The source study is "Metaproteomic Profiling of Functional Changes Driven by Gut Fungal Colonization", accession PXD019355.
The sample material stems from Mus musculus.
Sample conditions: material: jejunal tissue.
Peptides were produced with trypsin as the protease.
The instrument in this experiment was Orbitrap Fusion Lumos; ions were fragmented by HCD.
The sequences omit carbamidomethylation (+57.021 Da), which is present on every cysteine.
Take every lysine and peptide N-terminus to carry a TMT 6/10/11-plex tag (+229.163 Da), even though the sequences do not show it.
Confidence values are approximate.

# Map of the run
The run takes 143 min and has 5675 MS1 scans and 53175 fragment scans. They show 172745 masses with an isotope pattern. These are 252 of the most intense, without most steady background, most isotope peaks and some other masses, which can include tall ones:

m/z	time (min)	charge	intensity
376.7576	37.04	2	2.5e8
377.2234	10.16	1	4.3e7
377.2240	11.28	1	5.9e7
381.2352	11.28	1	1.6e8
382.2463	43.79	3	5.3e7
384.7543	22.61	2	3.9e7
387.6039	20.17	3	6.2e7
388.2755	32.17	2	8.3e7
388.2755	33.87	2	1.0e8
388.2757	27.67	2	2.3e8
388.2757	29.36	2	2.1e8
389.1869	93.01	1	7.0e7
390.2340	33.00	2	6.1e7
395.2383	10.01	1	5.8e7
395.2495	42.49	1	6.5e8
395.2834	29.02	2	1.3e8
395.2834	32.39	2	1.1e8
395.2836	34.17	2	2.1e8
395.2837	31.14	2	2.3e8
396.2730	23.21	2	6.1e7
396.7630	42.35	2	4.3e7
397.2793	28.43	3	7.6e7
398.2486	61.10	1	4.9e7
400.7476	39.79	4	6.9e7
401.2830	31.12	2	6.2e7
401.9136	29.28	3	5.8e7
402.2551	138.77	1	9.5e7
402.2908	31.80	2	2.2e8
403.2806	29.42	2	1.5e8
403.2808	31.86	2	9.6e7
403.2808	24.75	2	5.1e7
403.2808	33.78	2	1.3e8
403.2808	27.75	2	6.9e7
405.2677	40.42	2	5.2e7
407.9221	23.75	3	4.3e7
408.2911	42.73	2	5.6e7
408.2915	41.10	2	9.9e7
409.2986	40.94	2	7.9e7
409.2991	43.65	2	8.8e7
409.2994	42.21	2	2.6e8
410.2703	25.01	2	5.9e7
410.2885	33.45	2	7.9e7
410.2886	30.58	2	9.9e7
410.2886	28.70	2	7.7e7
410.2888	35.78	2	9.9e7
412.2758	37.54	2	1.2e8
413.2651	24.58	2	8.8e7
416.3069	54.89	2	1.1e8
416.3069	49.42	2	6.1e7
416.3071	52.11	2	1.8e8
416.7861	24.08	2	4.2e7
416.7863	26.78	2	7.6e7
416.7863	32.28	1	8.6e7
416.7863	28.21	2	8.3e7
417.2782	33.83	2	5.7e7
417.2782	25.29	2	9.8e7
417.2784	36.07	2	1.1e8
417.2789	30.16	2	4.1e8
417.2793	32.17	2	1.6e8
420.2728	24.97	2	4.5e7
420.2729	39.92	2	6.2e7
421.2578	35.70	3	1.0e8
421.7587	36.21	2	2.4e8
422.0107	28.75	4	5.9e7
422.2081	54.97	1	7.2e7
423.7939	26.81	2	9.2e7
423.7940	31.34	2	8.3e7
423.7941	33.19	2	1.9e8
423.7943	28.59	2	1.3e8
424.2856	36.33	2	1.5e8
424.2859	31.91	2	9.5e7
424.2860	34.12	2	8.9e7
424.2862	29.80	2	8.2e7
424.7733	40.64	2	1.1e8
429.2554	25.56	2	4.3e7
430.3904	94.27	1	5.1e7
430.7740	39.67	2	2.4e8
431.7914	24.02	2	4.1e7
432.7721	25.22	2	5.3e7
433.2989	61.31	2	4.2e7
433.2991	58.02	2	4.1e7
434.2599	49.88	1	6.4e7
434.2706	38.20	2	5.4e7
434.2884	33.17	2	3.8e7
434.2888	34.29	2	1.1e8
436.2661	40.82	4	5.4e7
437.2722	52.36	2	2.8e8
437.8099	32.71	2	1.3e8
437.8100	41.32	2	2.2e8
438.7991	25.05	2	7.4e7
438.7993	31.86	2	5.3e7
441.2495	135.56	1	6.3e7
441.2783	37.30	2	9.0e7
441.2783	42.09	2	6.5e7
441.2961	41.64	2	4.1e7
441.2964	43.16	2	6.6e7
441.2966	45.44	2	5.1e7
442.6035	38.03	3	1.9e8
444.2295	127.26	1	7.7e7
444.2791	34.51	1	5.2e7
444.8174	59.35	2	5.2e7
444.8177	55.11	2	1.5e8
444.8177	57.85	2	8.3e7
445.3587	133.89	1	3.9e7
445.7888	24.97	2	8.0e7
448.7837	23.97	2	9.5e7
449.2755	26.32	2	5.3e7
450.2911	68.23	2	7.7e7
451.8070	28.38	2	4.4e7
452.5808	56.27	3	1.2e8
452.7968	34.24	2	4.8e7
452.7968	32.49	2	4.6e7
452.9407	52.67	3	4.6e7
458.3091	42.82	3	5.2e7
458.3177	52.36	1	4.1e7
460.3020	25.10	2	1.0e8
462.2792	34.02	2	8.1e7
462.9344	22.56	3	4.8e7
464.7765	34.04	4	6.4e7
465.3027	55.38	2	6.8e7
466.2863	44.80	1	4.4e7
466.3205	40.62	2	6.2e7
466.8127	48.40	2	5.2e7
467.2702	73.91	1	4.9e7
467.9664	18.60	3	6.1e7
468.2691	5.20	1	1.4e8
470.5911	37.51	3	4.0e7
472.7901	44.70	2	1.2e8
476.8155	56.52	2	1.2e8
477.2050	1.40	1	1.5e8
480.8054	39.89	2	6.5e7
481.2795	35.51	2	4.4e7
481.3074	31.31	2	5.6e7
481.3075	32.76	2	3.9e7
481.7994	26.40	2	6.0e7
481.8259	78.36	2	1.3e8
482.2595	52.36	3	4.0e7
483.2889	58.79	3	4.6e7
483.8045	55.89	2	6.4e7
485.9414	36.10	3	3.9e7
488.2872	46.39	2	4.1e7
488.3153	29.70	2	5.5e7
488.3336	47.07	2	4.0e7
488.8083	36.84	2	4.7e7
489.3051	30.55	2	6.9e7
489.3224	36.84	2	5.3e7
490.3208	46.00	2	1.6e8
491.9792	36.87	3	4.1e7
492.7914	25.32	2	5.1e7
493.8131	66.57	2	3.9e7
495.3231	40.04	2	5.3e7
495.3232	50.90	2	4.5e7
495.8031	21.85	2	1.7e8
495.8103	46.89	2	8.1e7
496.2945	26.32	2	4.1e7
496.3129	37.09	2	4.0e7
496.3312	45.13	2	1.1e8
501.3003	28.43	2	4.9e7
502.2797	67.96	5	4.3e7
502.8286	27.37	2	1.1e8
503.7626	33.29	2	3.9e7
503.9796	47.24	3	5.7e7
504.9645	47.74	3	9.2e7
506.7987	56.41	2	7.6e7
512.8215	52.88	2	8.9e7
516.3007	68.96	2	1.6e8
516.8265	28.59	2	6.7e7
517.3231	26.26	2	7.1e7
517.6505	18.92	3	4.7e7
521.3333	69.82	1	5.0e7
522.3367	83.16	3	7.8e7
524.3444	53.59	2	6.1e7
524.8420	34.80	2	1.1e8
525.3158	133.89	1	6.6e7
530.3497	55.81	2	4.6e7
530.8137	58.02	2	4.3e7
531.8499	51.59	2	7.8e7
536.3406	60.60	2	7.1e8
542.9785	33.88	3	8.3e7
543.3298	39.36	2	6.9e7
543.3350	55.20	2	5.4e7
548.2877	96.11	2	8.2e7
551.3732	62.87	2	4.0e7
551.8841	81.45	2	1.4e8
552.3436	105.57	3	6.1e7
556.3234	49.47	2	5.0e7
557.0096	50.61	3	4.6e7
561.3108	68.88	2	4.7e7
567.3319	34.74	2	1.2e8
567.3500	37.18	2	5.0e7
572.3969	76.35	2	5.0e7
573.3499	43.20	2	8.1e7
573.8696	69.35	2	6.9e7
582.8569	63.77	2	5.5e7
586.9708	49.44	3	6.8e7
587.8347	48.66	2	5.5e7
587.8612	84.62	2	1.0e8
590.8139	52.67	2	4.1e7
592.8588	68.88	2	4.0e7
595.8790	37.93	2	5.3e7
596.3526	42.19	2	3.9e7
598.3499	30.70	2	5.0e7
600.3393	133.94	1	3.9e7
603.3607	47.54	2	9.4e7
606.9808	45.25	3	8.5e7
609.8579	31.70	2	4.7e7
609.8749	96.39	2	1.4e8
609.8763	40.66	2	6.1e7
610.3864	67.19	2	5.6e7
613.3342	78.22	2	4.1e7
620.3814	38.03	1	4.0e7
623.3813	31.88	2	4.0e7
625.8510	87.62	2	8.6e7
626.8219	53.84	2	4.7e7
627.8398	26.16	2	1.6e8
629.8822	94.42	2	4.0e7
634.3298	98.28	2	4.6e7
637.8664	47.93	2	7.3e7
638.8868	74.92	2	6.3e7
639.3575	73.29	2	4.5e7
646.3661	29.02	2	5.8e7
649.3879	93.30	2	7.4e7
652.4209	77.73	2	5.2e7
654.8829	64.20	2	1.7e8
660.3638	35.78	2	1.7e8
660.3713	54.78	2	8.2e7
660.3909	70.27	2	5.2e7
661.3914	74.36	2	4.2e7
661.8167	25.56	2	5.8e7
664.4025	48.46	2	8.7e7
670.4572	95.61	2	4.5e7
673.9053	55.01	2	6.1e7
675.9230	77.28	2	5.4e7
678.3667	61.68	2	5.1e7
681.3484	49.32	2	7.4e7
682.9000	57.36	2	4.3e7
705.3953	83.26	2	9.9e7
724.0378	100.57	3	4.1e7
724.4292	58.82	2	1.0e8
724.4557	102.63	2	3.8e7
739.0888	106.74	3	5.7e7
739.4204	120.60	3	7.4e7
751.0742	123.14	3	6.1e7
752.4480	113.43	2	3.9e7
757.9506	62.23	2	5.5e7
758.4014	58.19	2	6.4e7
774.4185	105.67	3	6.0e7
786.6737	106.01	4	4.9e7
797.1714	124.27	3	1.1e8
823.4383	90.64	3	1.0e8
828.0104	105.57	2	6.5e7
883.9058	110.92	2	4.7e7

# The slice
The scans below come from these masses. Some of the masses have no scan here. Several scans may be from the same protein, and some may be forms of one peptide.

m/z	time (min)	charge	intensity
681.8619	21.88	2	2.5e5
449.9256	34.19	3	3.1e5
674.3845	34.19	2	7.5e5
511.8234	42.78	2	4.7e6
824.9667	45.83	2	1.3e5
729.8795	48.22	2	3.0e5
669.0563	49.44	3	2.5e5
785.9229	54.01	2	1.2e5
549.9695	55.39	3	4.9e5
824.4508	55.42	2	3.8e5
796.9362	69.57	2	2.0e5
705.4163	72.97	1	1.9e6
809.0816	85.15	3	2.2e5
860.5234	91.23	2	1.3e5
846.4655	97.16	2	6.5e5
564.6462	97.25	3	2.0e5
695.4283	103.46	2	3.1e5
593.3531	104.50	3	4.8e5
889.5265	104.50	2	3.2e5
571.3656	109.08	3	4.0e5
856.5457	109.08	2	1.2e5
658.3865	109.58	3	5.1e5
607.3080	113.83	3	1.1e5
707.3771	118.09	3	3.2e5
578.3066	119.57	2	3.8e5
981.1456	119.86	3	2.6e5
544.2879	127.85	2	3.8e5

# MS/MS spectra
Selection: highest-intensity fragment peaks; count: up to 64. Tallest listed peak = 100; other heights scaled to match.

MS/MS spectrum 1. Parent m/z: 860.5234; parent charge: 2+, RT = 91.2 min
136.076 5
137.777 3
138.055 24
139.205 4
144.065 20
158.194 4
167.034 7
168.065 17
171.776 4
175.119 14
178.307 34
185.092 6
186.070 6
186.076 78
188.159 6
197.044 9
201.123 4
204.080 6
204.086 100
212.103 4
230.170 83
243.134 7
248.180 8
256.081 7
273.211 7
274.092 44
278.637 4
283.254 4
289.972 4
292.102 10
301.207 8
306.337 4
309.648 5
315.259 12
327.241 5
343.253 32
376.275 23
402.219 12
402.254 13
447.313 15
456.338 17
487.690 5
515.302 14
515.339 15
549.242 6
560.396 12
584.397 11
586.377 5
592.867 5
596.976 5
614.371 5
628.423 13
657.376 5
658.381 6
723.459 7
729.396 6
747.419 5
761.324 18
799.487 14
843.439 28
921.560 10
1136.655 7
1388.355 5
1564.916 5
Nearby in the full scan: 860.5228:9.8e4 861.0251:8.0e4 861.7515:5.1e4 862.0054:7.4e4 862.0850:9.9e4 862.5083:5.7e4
Annotation: 376.275: y1, 447.313: y2, 560.396: y3, 723.459: y4, 921.560: y6, 1136.655: y8, 343.253: b1, 456.338: b2, 584.397: b3, 799.487: b5, 315.259: a1, 136.076: imm. Y, 230.170: whole tag
Peptide: LLQTNPTYLAK
Match probability: 0.99
Alternatives: nothing close

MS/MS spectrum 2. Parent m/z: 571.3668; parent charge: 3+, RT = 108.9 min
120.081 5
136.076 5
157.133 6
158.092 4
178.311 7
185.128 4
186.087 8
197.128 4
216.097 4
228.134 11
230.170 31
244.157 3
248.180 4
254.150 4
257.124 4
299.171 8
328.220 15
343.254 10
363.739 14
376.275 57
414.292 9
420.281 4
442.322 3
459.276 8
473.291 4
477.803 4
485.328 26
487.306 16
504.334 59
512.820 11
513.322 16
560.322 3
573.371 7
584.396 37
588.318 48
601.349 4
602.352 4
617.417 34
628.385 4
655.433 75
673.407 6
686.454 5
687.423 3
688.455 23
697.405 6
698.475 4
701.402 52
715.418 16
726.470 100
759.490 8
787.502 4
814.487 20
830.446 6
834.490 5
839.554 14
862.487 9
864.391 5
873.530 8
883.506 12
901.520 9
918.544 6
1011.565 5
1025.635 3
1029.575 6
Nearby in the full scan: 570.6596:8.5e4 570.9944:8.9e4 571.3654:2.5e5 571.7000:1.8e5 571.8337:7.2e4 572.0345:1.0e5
Annotation: 376.275: y1, 504.334: y2, 617.417: y3, 688.455: y4, 759.490: y5, 873.530: y6, 343.254: b1, 414.292: b2, 485.328: b3, 584.396: b4, 655.433: b5, 726.470: b6, 839.554: b7, 487.306: y2-17, 244.157: y2-17^2, 698.475: a6, 157.133: int. AI-28, 158.092: int. NA-28, 185.128: int. AI, 186.087: int. NA, 228.134: int. IN, 257.124: int. NAA, 299.171: int. AIN, 230.170: whole tag
Peptide: LAAVAAINAAIQK
Match probability: 0.99
Alternatives: nothing close

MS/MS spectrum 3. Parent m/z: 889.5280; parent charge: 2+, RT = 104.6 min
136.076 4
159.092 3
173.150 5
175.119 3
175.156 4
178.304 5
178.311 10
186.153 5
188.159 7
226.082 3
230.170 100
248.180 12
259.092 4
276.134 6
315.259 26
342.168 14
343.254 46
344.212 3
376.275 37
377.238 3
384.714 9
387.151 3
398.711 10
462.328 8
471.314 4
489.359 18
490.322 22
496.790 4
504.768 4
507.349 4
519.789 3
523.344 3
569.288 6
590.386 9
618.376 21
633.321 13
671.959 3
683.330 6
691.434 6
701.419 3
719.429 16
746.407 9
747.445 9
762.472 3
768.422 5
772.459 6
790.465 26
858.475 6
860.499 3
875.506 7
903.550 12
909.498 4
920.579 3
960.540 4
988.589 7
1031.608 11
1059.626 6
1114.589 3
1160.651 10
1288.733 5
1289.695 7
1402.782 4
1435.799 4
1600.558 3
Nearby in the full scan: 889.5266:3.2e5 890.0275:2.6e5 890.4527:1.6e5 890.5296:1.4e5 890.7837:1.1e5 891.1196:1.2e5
Annotation: 376.275: y1, 489.359: y2, 747.445: y4, 875.506: y5, 988.589: y6, 1059.626: y7, 1288.733: y9, 1435.799: y10, 343.254: b1, 490.322: b2, 618.376: b3, 719.429: b4, 790.465: b5, 903.550: b6, 1031.608: b7, 1160.651: b8, 1289.695: b9, 1402.782: b10, 858.475: y5-17, 701.419: b4-18, 772.459: b5-18, 315.259: a1, 462.328: a2, 590.386: a3, 691.434: a4, 762.472: a5, 259.092: int. EE, 276.134: int. FQ, 387.151: int. QEE, 230.170: whole tag
Peptide: LFQTALQEEIK
Match probability: 0.99
Alternatives: nothing close

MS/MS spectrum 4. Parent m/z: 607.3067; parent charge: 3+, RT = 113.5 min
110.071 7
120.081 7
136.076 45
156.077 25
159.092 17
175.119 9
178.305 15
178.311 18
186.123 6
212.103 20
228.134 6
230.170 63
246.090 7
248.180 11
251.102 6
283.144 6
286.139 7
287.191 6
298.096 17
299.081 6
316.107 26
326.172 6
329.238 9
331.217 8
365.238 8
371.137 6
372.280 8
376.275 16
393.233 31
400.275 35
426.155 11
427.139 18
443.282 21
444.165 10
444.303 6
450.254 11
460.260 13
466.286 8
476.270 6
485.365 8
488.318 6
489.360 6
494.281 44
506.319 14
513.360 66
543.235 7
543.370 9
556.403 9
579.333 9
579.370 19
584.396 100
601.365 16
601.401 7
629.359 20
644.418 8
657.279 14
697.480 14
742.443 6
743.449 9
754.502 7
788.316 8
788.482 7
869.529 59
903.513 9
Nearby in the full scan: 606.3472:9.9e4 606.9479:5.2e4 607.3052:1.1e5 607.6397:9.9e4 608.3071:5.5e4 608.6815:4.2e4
Annotation: 156.077: y1, 316.107: y2, 444.165: y3, 543.235: y4, 657.279: y5, 788.316: y6, 287.191: b1, 400.275: b2, 513.360: b3, 584.396: b4, 697.480: b5, 754.502: b6, 869.529: b7, 298.096: y2-18, 426.155: y3-18, 427.139: y3-17, 372.280: a2, 485.365: a3, 556.403: a4, 228.134: int. VQ, 246.090: int. MN, 286.139: int. LGD, 110.071: imm. H, 136.076: imm. Y, 230.170: whole tag
Peptide: GLLALGDYMNVQCH
Match probability: 0.99
Alternatives: nothing close

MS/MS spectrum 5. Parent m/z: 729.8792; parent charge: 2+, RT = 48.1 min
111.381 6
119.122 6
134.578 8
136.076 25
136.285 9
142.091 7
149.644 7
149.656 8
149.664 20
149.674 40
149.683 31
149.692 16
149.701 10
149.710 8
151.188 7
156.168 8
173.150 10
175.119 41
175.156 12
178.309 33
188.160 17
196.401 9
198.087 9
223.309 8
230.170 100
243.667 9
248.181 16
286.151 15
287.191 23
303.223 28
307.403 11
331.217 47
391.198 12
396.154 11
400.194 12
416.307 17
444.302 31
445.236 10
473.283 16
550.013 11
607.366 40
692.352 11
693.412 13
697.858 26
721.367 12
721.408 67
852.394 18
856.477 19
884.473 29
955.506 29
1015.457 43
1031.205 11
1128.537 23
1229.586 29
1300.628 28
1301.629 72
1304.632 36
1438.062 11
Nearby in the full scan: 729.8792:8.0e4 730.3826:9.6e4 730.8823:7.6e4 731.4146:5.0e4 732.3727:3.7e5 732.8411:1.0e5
Annotation: 175.119: y1, 852.394: y7, 1015.457: y8, 1128.537: y9, 331.217: b1, 444.302: b2, 607.366: b3, 721.408: b4, 884.473: b5, 955.506: b6, 286.151: y2-17, 400.194: y3-17, 303.223: a1, 416.307: a2, 693.412: a4, 856.477: a5, 721.367: precursor-17^2, 391.198: int. LYN, 136.076: imm. Y, 230.170: whole tag
Peptide: TLYNYASNQR
Match probability: 0.99
Alternatives: nothing close

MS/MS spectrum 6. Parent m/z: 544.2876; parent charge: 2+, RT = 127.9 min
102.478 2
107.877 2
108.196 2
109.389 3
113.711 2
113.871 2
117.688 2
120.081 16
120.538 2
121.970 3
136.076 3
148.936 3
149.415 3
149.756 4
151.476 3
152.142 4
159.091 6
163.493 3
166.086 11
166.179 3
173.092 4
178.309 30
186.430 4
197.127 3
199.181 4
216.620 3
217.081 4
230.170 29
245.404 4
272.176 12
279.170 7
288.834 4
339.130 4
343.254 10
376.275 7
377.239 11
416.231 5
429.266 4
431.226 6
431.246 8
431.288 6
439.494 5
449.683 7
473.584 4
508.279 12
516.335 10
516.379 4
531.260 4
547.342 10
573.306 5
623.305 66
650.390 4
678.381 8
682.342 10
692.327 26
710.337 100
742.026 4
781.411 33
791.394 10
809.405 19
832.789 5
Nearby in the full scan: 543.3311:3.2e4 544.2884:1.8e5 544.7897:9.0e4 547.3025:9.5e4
Annotation: 166.086: y1, 279.170: y2, 377.239: b1, 508.279: b2, 623.305: b3, 710.337: b4, 809.405: b5, 692.327: b4-18, 791.394: b5-18, 682.342: a4, 781.411: a5, 120.081: imm. F, 230.170: whole tag
Peptide: FMDSVIF
Match probability: 0.99
Alternatives: nothing close

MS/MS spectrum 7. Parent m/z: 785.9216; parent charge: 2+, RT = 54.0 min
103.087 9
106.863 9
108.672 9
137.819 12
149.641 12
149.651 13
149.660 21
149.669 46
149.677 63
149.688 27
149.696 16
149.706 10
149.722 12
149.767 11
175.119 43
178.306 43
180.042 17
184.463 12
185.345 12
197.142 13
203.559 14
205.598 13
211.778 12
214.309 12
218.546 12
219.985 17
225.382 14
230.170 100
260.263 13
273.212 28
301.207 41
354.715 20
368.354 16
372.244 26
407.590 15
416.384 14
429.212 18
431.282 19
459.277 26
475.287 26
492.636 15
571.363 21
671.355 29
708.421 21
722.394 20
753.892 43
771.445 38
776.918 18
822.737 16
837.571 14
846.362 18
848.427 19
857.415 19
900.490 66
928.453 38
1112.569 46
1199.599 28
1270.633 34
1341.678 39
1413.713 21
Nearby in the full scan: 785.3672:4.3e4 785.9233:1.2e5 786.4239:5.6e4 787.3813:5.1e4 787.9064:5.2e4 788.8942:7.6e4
Annotation: 175.119: y1, 771.445: y8, 900.490: y9, 1112.569: y11, 1199.599: y12, 1270.633: y13, 301.207: b1, 372.244: b2, 459.277: b3, 671.355: b5, 857.415: b7, 928.453: b8, 273.212: a1, 431.282: a3, 776.918: precursor-18^2, 230.170: whole tag
Peptide: AASPDEGALVNAAR
Match probability: 0.99
Alternatives: nothing close

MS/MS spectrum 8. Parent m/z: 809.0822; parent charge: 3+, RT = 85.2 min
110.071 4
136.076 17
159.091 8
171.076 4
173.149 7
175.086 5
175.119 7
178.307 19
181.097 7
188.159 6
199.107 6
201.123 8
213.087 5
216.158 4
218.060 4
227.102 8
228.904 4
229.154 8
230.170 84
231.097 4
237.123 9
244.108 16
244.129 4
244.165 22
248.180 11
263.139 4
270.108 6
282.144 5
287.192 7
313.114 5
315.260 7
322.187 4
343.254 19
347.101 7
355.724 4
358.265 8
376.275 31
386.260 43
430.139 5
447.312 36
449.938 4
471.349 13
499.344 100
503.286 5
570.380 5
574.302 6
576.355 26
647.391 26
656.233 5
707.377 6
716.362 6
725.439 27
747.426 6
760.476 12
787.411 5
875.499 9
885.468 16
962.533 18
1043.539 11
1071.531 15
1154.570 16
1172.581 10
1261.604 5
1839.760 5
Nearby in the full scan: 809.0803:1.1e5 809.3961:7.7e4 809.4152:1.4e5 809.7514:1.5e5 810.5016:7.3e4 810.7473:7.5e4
Annotation: 376.275: y1, 447.312: y2, 576.355: y3, 647.391: y4, 760.476: y5, 875.499: y6, 962.533: y7, 287.192: b1, 386.260: b2, 499.344: b3, 725.439: b5, 885.468: b6, 1071.531: b8, 1172.581: b9, 1154.570: b9-18, 358.265: a2, 471.349: a3, 1043.539: a8, 199.107: int. PE-28, 213.087: int. ET-18, 218.060: int. CG, 227.102: int. PE, 231.097: int. ET, 347.101: int. ECG, 136.076: imm. Y, 230.170: whole tag
Peptide: GVIPECGETYQSDLAEAK
Match probability: 0.99
Alternatives: nothing close

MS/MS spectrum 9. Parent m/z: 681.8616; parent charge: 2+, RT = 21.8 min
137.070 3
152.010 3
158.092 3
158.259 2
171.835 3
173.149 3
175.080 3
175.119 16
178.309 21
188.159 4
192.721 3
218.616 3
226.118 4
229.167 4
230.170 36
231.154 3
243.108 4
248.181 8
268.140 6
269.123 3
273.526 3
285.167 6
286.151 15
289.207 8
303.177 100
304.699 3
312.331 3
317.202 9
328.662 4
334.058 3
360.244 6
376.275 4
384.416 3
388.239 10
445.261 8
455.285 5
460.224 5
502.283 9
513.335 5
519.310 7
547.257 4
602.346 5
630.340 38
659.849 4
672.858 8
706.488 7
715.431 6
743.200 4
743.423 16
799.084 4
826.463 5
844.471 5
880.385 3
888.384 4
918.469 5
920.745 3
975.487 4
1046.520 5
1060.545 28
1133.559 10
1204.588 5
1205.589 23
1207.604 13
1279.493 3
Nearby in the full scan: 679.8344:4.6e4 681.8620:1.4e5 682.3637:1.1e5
Annotation: 175.119: y1, 303.177: y2, 918.469: y8, 975.487: y9, 1046.520: y10, 317.202: b1, 388.239: b2, 445.261: b3, 502.283: b4, 630.340: b5, 743.423: b6, 844.471: b7, 1060.545: b9, 158.092: y1-17, 285.167: y2-18, 286.151: y2-17, 826.463: b7-18, 289.207: a1, 360.244: a2, 602.346: a5, 715.431: a6, 672.858: precursor-18^2, 243.108: int. GGQ, 230.170: whole tag
Peptide: SAGGQLTTDQR
Match probability: 0.99
Alternatives: nothing close

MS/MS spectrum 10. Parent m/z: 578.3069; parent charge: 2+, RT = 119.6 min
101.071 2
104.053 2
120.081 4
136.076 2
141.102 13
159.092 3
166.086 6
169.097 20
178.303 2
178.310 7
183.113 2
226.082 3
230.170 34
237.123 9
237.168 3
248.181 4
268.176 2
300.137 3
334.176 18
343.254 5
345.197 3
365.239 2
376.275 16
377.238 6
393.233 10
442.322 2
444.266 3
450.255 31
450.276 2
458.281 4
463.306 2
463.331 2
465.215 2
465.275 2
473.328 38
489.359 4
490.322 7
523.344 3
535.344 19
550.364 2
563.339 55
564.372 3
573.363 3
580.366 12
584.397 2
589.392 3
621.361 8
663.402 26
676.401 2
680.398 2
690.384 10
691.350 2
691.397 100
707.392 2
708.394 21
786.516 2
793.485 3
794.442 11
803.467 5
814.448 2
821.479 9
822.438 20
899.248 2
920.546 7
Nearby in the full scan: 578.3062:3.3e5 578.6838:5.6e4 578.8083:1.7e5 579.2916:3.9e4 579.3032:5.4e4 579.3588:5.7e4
Annotation: 166.086: y1, 237.123: y2, 334.176: y3, 465.215: y4, 393.233: b1, 450.255: b2, 563.339: b3, 691.397: b4, 822.438: b5, 365.239: a1, 535.344: a3, 663.402: a4, 794.442: a5, 141.102: int. PA-28, 169.097: int. PA, 300.137: int. MPA, 101.071: imm. Q, 104.053: imm. M, 120.081: imm. F, 136.076: imm. Y, 230.170: whole tag
Peptide: YGIQMPAF
Match probability: 0.99
Alternatives: nothing close

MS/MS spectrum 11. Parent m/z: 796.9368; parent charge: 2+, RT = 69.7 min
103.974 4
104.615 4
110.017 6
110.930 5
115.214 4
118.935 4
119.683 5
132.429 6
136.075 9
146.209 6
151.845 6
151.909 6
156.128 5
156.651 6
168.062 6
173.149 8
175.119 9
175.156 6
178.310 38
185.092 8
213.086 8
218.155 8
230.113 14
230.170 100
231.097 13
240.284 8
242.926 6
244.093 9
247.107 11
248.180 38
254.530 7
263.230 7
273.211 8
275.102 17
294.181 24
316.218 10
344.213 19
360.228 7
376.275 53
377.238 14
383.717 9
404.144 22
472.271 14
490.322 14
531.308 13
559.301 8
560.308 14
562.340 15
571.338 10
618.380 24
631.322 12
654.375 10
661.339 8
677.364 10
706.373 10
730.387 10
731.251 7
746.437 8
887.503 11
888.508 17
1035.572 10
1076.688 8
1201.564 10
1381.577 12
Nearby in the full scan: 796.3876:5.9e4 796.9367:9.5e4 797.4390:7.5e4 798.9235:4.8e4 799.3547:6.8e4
Annotation: 376.275: y1, 562.340: y3, 677.364: y4, 887.503: y6, 344.213: b1, 472.271: b2, 559.301: b3, 706.373: b4, 316.218: a1, 531.308: a3, 230.170: whole tag
Peptide: NQSFPLDADK
Match probability: 0.99
Alternatives: nothing close

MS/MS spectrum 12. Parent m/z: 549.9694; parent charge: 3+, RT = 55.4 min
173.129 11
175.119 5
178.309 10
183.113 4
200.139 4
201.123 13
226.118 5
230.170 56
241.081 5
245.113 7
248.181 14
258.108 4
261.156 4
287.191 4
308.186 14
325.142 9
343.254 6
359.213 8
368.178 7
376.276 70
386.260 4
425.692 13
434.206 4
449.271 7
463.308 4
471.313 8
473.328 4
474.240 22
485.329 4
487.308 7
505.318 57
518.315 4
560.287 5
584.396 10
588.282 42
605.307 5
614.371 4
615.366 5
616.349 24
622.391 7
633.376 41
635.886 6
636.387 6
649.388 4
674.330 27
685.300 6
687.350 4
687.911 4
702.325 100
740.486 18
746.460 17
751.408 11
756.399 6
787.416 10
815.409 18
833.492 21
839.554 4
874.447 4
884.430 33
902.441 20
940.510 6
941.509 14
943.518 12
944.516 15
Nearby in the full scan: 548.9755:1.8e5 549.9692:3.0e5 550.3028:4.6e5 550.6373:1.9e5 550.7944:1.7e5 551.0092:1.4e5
Annotation: 376.276: y1, 505.318: y2, 633.376: y3, 746.460: y4, 833.492: y5, 359.213: b1, 474.240: b2, 588.282: b3, 702.325: b4, 815.409: b5, 902.441: b6, 487.308: y2-18, 615.366: y3-18, 616.349: y3-17, 308.186: y3-18^2, 685.300: b4-17, 884.430: b6-18, 560.287: a3, 674.330: a4, 787.416: a5, 874.447: a6, 173.129: int. LS-28, 183.113: int. LS-18, 201.123: int. LS, 258.108: int. QE, 230.170: whole tag
Peptide: EDNNLSLQEK
Match probability: 0.99
Alternatives: nothing close

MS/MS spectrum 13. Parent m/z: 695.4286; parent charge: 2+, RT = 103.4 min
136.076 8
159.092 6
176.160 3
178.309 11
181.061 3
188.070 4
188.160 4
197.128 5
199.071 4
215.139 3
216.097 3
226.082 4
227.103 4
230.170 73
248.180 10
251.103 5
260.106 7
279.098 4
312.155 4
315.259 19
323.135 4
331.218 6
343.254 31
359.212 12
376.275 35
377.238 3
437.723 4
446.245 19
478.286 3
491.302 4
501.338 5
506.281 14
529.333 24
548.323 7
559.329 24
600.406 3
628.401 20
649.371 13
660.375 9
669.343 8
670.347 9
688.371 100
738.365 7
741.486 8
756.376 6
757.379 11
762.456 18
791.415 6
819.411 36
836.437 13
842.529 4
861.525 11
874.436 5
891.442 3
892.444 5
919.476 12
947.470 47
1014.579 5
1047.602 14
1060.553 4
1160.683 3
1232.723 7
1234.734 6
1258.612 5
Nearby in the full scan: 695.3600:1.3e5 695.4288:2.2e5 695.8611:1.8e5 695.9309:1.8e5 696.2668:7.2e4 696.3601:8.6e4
Annotation: 376.275: y1, 491.302: y2, 548.323: y3, 649.371: y4, 762.456: y5, 861.525: y6, 1047.602: y7, 343.254: b1, 529.333: b2, 628.401: b3, 741.486: b4, 842.529: b5, 1014.579: b7, 315.259: a1, 501.338: a2, 600.406: a3, 159.092: imm. W, 230.170: whole tag
Peptide: IWVLTGDK
Match probability: 0.90
Alternatives: LWVLTGDK 0.10

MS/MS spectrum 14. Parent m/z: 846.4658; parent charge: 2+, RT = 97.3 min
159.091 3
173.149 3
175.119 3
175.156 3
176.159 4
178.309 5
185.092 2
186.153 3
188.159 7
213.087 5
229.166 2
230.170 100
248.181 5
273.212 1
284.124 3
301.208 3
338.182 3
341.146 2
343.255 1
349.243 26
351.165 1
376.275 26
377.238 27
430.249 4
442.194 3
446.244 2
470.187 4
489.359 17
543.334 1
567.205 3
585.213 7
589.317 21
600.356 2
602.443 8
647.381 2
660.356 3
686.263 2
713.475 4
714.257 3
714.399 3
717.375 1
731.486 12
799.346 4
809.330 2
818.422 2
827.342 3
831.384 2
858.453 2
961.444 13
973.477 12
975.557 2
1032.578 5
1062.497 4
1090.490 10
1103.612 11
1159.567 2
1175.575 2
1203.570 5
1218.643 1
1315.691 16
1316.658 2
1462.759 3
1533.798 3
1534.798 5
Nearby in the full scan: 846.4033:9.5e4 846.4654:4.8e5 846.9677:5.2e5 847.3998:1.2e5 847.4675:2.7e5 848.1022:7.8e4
Annotation: 376.275: y1, 489.359: y2, 602.443: y3, 731.486: y4, 975.557: y6, 1032.578: y7, 1103.612: y8, 1218.643: y9, 1315.691: y10, 377.238: b1, 589.317: b3, 660.356: b4, 717.375: b5, 961.444: b7, 1090.490: b8, 1203.570: b9, 1316.658: b10, 713.475: y4-18, 349.243: a1, 1062.497: a8, 1175.575: a9, 185.092: int. PD-28, 213.087: int. PD, 284.124: int. PDA, 341.146: int. PDAG, 470.187: int. PDAGE, 585.213: int. PDAGED, 230.170: whole tag
Peptide: FPDAGEDELLK
Match probability: 0.99
Alternatives: nothing close

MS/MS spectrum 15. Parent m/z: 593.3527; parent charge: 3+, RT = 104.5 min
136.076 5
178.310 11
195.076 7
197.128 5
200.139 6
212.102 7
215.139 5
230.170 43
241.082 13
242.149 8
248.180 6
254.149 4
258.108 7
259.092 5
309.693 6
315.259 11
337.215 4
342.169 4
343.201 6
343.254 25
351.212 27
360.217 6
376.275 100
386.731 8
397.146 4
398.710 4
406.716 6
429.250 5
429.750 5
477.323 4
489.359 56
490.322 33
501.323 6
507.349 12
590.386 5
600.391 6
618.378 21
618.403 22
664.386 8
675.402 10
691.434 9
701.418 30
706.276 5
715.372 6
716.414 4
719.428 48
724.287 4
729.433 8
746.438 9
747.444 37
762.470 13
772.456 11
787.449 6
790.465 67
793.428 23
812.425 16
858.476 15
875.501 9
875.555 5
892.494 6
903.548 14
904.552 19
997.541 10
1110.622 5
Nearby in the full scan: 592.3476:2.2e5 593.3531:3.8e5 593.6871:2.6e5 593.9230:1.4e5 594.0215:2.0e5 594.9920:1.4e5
The same neutral mass as scan 3, at another charge and at about the same time. The peaks in common include that scan's b3, b4, b5, b6, y1, y2, y4 and y5.
Annotation: 376.275: y1, 489.359: y2, 618.403: y3, 747.444: y4, 875.501: y5, 343.254: b1, 490.322: b2, 618.378: b3, 719.428: b4, 790.465: b5, 903.548: b6, 600.391: y3-18, 729.433: y4-18, 858.476: y5-17, 429.250: y5-18^2, 701.418: b4-18, 772.456: b5-18, 315.259: a1, 590.386: a3, 691.434: a4, 762.470: a5, 875.555: a6, 241.082: int. EE-18, 242.149: int. LQ, 258.108: int. QE, 259.092: int. EE, 230.170: whole tag, 429.750: y5-18^2 13C
Peptide: LFQTALQEEIK
Match probability: 0.99
Alternatives: nothing close

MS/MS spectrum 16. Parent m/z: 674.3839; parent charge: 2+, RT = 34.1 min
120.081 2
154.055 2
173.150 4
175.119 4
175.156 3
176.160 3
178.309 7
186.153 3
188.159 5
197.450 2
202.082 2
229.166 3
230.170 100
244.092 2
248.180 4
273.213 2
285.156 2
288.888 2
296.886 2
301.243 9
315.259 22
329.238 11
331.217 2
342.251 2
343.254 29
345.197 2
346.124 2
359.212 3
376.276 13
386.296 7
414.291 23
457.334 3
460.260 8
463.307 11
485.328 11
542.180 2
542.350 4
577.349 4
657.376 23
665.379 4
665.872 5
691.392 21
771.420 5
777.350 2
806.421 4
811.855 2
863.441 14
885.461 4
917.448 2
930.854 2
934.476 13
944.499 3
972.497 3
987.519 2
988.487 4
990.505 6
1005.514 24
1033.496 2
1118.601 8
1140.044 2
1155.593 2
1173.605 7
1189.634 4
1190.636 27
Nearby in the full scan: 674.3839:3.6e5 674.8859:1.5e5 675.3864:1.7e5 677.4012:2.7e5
Annotation: 376.276: y1, 463.307: y2, 577.349: y3, 691.392: y4, 806.421: y5, 863.441: y6, 934.476: y7, 1005.514: y8, 343.254: b1, 414.291: b2, 485.328: b3, 542.350: b4, 657.376: b5, 771.420: b6, 885.461: b7, 972.497: b8, 917.448: y7-17, 988.487: y8-17, 315.259: a1, 386.296: a2, 457.334: a3, 944.499: a8, 665.379: precursor-18^2, 665.872: precursor-17^2, 202.082: int. NS, 244.092: int. AGD, 230.170: whole tag
Peptide: LAAGDNNSK
Match probability: 0.99
Alternatives: nothing close

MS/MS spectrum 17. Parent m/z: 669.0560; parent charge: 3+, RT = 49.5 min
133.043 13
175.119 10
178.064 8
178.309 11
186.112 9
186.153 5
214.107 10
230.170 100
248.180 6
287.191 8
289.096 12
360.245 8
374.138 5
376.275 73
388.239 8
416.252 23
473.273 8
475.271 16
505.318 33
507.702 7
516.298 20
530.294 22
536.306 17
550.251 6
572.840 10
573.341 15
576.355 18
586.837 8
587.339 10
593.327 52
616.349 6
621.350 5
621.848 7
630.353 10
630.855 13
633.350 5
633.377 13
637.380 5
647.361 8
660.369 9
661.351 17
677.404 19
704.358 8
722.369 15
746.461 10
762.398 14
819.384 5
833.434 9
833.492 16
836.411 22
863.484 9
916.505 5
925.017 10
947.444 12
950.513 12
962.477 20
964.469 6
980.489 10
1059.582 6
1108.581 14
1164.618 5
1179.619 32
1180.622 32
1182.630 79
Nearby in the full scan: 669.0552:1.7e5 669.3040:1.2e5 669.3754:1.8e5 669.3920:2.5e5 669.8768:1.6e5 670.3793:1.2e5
Relative to scan 12, this peptide measures about 357.26 Da heavier. The peaks in common include scan 12's y1, y2, y3, y4 and y5. Moved by the same mass: that scan's b4 to 1059.582 (b5 here).
Annotation: 376.275: y1, 505.318: y2, 633.377: y3, 746.461: y4, 833.492: y5, 416.252: b3^2, 473.273: b4^2, 1059.582: b5, 530.294: b5^2, 586.837: b6^2, 630.353: b7^2, 616.349: y3-17, 621.350: b7-18^2, 230.170: whole tag, 587.339: b6^2 13C, 621.848: b7-18^2 13C, 630.855: b7^2 13C
Peptide: KEDNNLSLQEK
Match probability: 0.99
Alternatives: nothing close

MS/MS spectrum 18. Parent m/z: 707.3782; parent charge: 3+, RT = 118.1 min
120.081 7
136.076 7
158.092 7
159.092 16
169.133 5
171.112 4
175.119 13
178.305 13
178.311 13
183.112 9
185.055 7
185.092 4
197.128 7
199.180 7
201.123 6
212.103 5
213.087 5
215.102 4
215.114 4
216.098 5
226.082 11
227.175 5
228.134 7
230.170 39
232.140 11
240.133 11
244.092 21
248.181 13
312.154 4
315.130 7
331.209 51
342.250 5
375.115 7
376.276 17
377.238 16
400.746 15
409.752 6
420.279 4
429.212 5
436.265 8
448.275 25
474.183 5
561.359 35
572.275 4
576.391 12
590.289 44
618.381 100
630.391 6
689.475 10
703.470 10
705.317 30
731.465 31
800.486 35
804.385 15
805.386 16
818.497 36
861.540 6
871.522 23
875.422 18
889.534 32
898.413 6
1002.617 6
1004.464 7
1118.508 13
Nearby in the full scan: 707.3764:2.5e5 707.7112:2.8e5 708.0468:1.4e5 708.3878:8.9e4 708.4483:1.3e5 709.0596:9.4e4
Annotation: 175.119: y1, 232.140: y2, 331.209: y3, 590.289: y6, 705.317: y7, 804.385: y8, 875.422: y9, 1004.464: y10, 1118.508: y11, 377.238: b1, 448.275: b2, 561.359: b3, 618.381: b4, 731.465: b5, 818.497: b6, 889.534: b7, 1002.617: b8, 158.092: y1-17, 215.114: y2-17, 429.212: y4-17, 572.275: y6-18, 800.486: b6-18, 871.522: b7-18, 420.279: a2, 703.470: a5, 861.540: a7, 171.112: int. LG, 183.112: int. IS-18, 201.123: int. IS, 215.102: int. VD, 216.098: int. NE-28, 226.082: int. NE-18, 228.134: int. IN, 244.092: int. NE, 315.130: int. NEA, 375.115: int. DSGD, 120.081: imm. F, 230.170: whole tag
Peptide: FALGISAINEAVDSGDVGR
Match probability: 0.99
Alternatives: nothing close

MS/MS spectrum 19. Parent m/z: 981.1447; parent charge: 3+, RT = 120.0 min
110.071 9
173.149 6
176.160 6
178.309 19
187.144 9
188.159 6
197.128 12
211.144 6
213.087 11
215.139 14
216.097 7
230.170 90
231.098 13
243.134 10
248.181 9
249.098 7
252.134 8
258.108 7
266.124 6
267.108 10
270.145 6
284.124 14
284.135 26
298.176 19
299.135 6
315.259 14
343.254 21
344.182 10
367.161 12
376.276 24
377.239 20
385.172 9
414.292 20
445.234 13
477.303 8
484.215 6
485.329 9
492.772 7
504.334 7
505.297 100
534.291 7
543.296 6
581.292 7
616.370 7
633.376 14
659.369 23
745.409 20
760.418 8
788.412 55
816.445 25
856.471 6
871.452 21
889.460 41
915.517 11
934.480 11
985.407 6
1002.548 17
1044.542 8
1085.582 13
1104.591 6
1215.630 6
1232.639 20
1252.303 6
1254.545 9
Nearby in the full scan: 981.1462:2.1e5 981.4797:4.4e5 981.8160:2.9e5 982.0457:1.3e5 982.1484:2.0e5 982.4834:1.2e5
Annotation: 284.135: y2, 484.215: y4, 377.239: b1, 505.297: b2, 659.369: b4, 788.412: b5, 889.460: b6, 1002.548: b7, 1232.639: b9, 266.124: y2-18, 267.108: y2-17, 871.452: b6-18, 1085.582: b8-18, 477.303: a2, 760.418: a5, 252.134: int. TPA-18, 270.145: int. TPA, 284.124: int. PGE, 344.182: int. ETL, 385.172: int. PGET, 110.071: imm. H, 230.170: whole tag
Peptide: FQPGETLTEILETPATNEQEAEHQ
Match probability: 0.90
Alternatives: nothing close

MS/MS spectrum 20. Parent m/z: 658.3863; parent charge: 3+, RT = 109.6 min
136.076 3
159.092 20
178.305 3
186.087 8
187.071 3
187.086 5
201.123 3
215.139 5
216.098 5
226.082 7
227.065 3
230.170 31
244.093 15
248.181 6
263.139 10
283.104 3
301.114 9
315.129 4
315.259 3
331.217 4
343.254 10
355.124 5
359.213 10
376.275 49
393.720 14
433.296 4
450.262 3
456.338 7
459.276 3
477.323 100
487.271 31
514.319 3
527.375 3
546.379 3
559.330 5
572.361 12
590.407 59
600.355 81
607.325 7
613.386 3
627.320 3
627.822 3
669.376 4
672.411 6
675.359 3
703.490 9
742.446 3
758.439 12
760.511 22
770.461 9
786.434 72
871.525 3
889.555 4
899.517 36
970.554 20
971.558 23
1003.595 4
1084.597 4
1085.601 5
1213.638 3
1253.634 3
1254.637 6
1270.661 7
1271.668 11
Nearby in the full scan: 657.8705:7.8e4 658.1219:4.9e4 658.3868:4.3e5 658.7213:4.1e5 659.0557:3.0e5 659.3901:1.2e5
Annotation: 376.275: y1, 477.323: y2, 590.407: y3, 703.490: y4, 760.511: y5, 889.555: y6, 1003.595: y7, 359.213: b1, 487.271: b2, 600.355: b3, 786.434: b4, 899.517: b5, 970.554: b6, 1084.597: b7, 1213.638: b8, 1270.661: b9, 1253.634: b9-17, 331.217: a1, 459.276: a2, 572.361: a3, 758.439: a4, 871.525: a5, 186.087: int. AN, 187.071: int. EG, 215.139: int. IT, 216.098: int. NE-28, 226.082: int. NE-18, 244.093: int. NE, 283.104: int. NEG-18, 301.114: int. NEG, 315.129: int. ANE, 159.092: imm. W, 230.170: whole tag, 971.558: b6 13C, 1085.601: b7 13C, 1271.668: b9 13C
Peptide: EQLWLANEGLITK
Match probability: 0.99
Alternatives: nothing close

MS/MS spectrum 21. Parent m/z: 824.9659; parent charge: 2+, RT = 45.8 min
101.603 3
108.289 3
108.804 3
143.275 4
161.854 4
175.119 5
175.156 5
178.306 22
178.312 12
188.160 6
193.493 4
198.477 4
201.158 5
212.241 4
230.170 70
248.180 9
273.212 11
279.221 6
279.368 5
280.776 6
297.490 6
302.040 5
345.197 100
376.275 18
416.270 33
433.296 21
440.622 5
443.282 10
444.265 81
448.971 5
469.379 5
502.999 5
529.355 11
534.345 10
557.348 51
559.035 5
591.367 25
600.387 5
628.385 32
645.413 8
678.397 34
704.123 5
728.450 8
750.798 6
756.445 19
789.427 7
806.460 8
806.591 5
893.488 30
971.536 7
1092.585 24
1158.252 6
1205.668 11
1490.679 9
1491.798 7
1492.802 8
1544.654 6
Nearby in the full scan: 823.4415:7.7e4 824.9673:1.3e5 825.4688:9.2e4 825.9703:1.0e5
Annotation: 376.275: y1, 433.296: y2, 534.345: y3, 591.367: y4, 678.397: y5, 806.460: y6, 893.488: y7, 1092.585: y9, 1205.668: y10, 345.197: b1, 444.265: b2, 557.348: b3, 628.385: b4, 756.445: b5, 971.536: b7, 789.427: y6-17, 416.270: a2, 529.355: a3, 600.387: a4, 728.450: a5, 230.170: whole tag
Peptide: DVIAQSQSGTGK
Match probability: 0.99
Alternatives: nothing close

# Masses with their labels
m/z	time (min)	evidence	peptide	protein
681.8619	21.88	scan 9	SAGGQLTTDQR	Iqgap1
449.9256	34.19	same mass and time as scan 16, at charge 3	LAAGDNNSK	Iqgap1
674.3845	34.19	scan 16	LAAGDNNSK	Iqgap1
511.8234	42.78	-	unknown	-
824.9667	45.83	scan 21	DVIAQSQSGTGK	Eif4a3
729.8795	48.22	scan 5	TLYNYASNQR	Iqgap1 (or a close relative)
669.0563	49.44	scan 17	KEDNNLSLQEK	Iqgap1
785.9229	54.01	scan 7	AASPDEGALVNAAR	Atp8b1
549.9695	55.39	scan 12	EDNNLSLQEK	Iqgap1
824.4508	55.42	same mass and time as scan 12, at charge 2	EDNNLSLQEK	Iqgap1
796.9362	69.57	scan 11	NQSFPLDADK	Atp8b1
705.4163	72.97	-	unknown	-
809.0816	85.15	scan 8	GVIPECGETYQSDLAEAK	Iqgap1
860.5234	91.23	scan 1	LLQTNPTYLAK	Iqgap1
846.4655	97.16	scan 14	FPDAGEDELLK	Iqgap1
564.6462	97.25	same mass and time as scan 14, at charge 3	FPDAGEDELLK	Iqgap1
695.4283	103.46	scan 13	IWVLTGDK	Atp8b1 (or a close relative)
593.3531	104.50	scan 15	LFQTALQEEIK	Iqgap1
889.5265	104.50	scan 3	LFQTALQEEIK	Iqgap1
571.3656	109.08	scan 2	LAAVAAINAAIQK	Iqgap1
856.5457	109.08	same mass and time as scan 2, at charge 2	LAAVAAINAAIQK	Iqgap1
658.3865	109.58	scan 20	EQLWLANEGLITK	Iqgap1
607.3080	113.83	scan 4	GLLALGDYMNVQCH	Eif4a3
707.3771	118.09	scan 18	FALGISAINEAVDSGDVGR	Iqgap1
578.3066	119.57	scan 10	YGIQMPAF	Iqgap1 (or a close relative)
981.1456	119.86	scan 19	FQPGETLTEILETPATNEQEAEHQ	Iqgap1
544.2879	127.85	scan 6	FMDSVIF	Iqgap1

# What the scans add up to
- Scans 1, 2, 3, 5, 6, 8, 9, 10, 12, 14, 15, 16, 17, 18, 19 and 20: 15 peptides of Ras GTPase-activating-like protein IQGAP1 (Iqgap1, Q9JKF1). These scans cover residues 192-199, 389-401, 623-641, 655-672, 676-684, 739-751, 978-988, 1001-1017, 1025-1035, 1175-1185, 1212-1222, 1398-1421 and 1445-1455 of its 1657 residues. 2 of the peptides could also come from a close relative.
- Scans 4 and 21: 2 peptides of Eukaryotic initiation factor 4A-III (Eif4a3, Q91VC3). These scans cover residues 77-88 and 125-138 of its 411 residues.
- Scans 7, 11 and 13: 3 peptides of Phospholipid-transporting ATPase IC (Atp8b1, Q148W0). These scans cover residues 283-292, 550-563 and 728-735 of its 1251 residues. 1 of the peptides could also come from a close relative.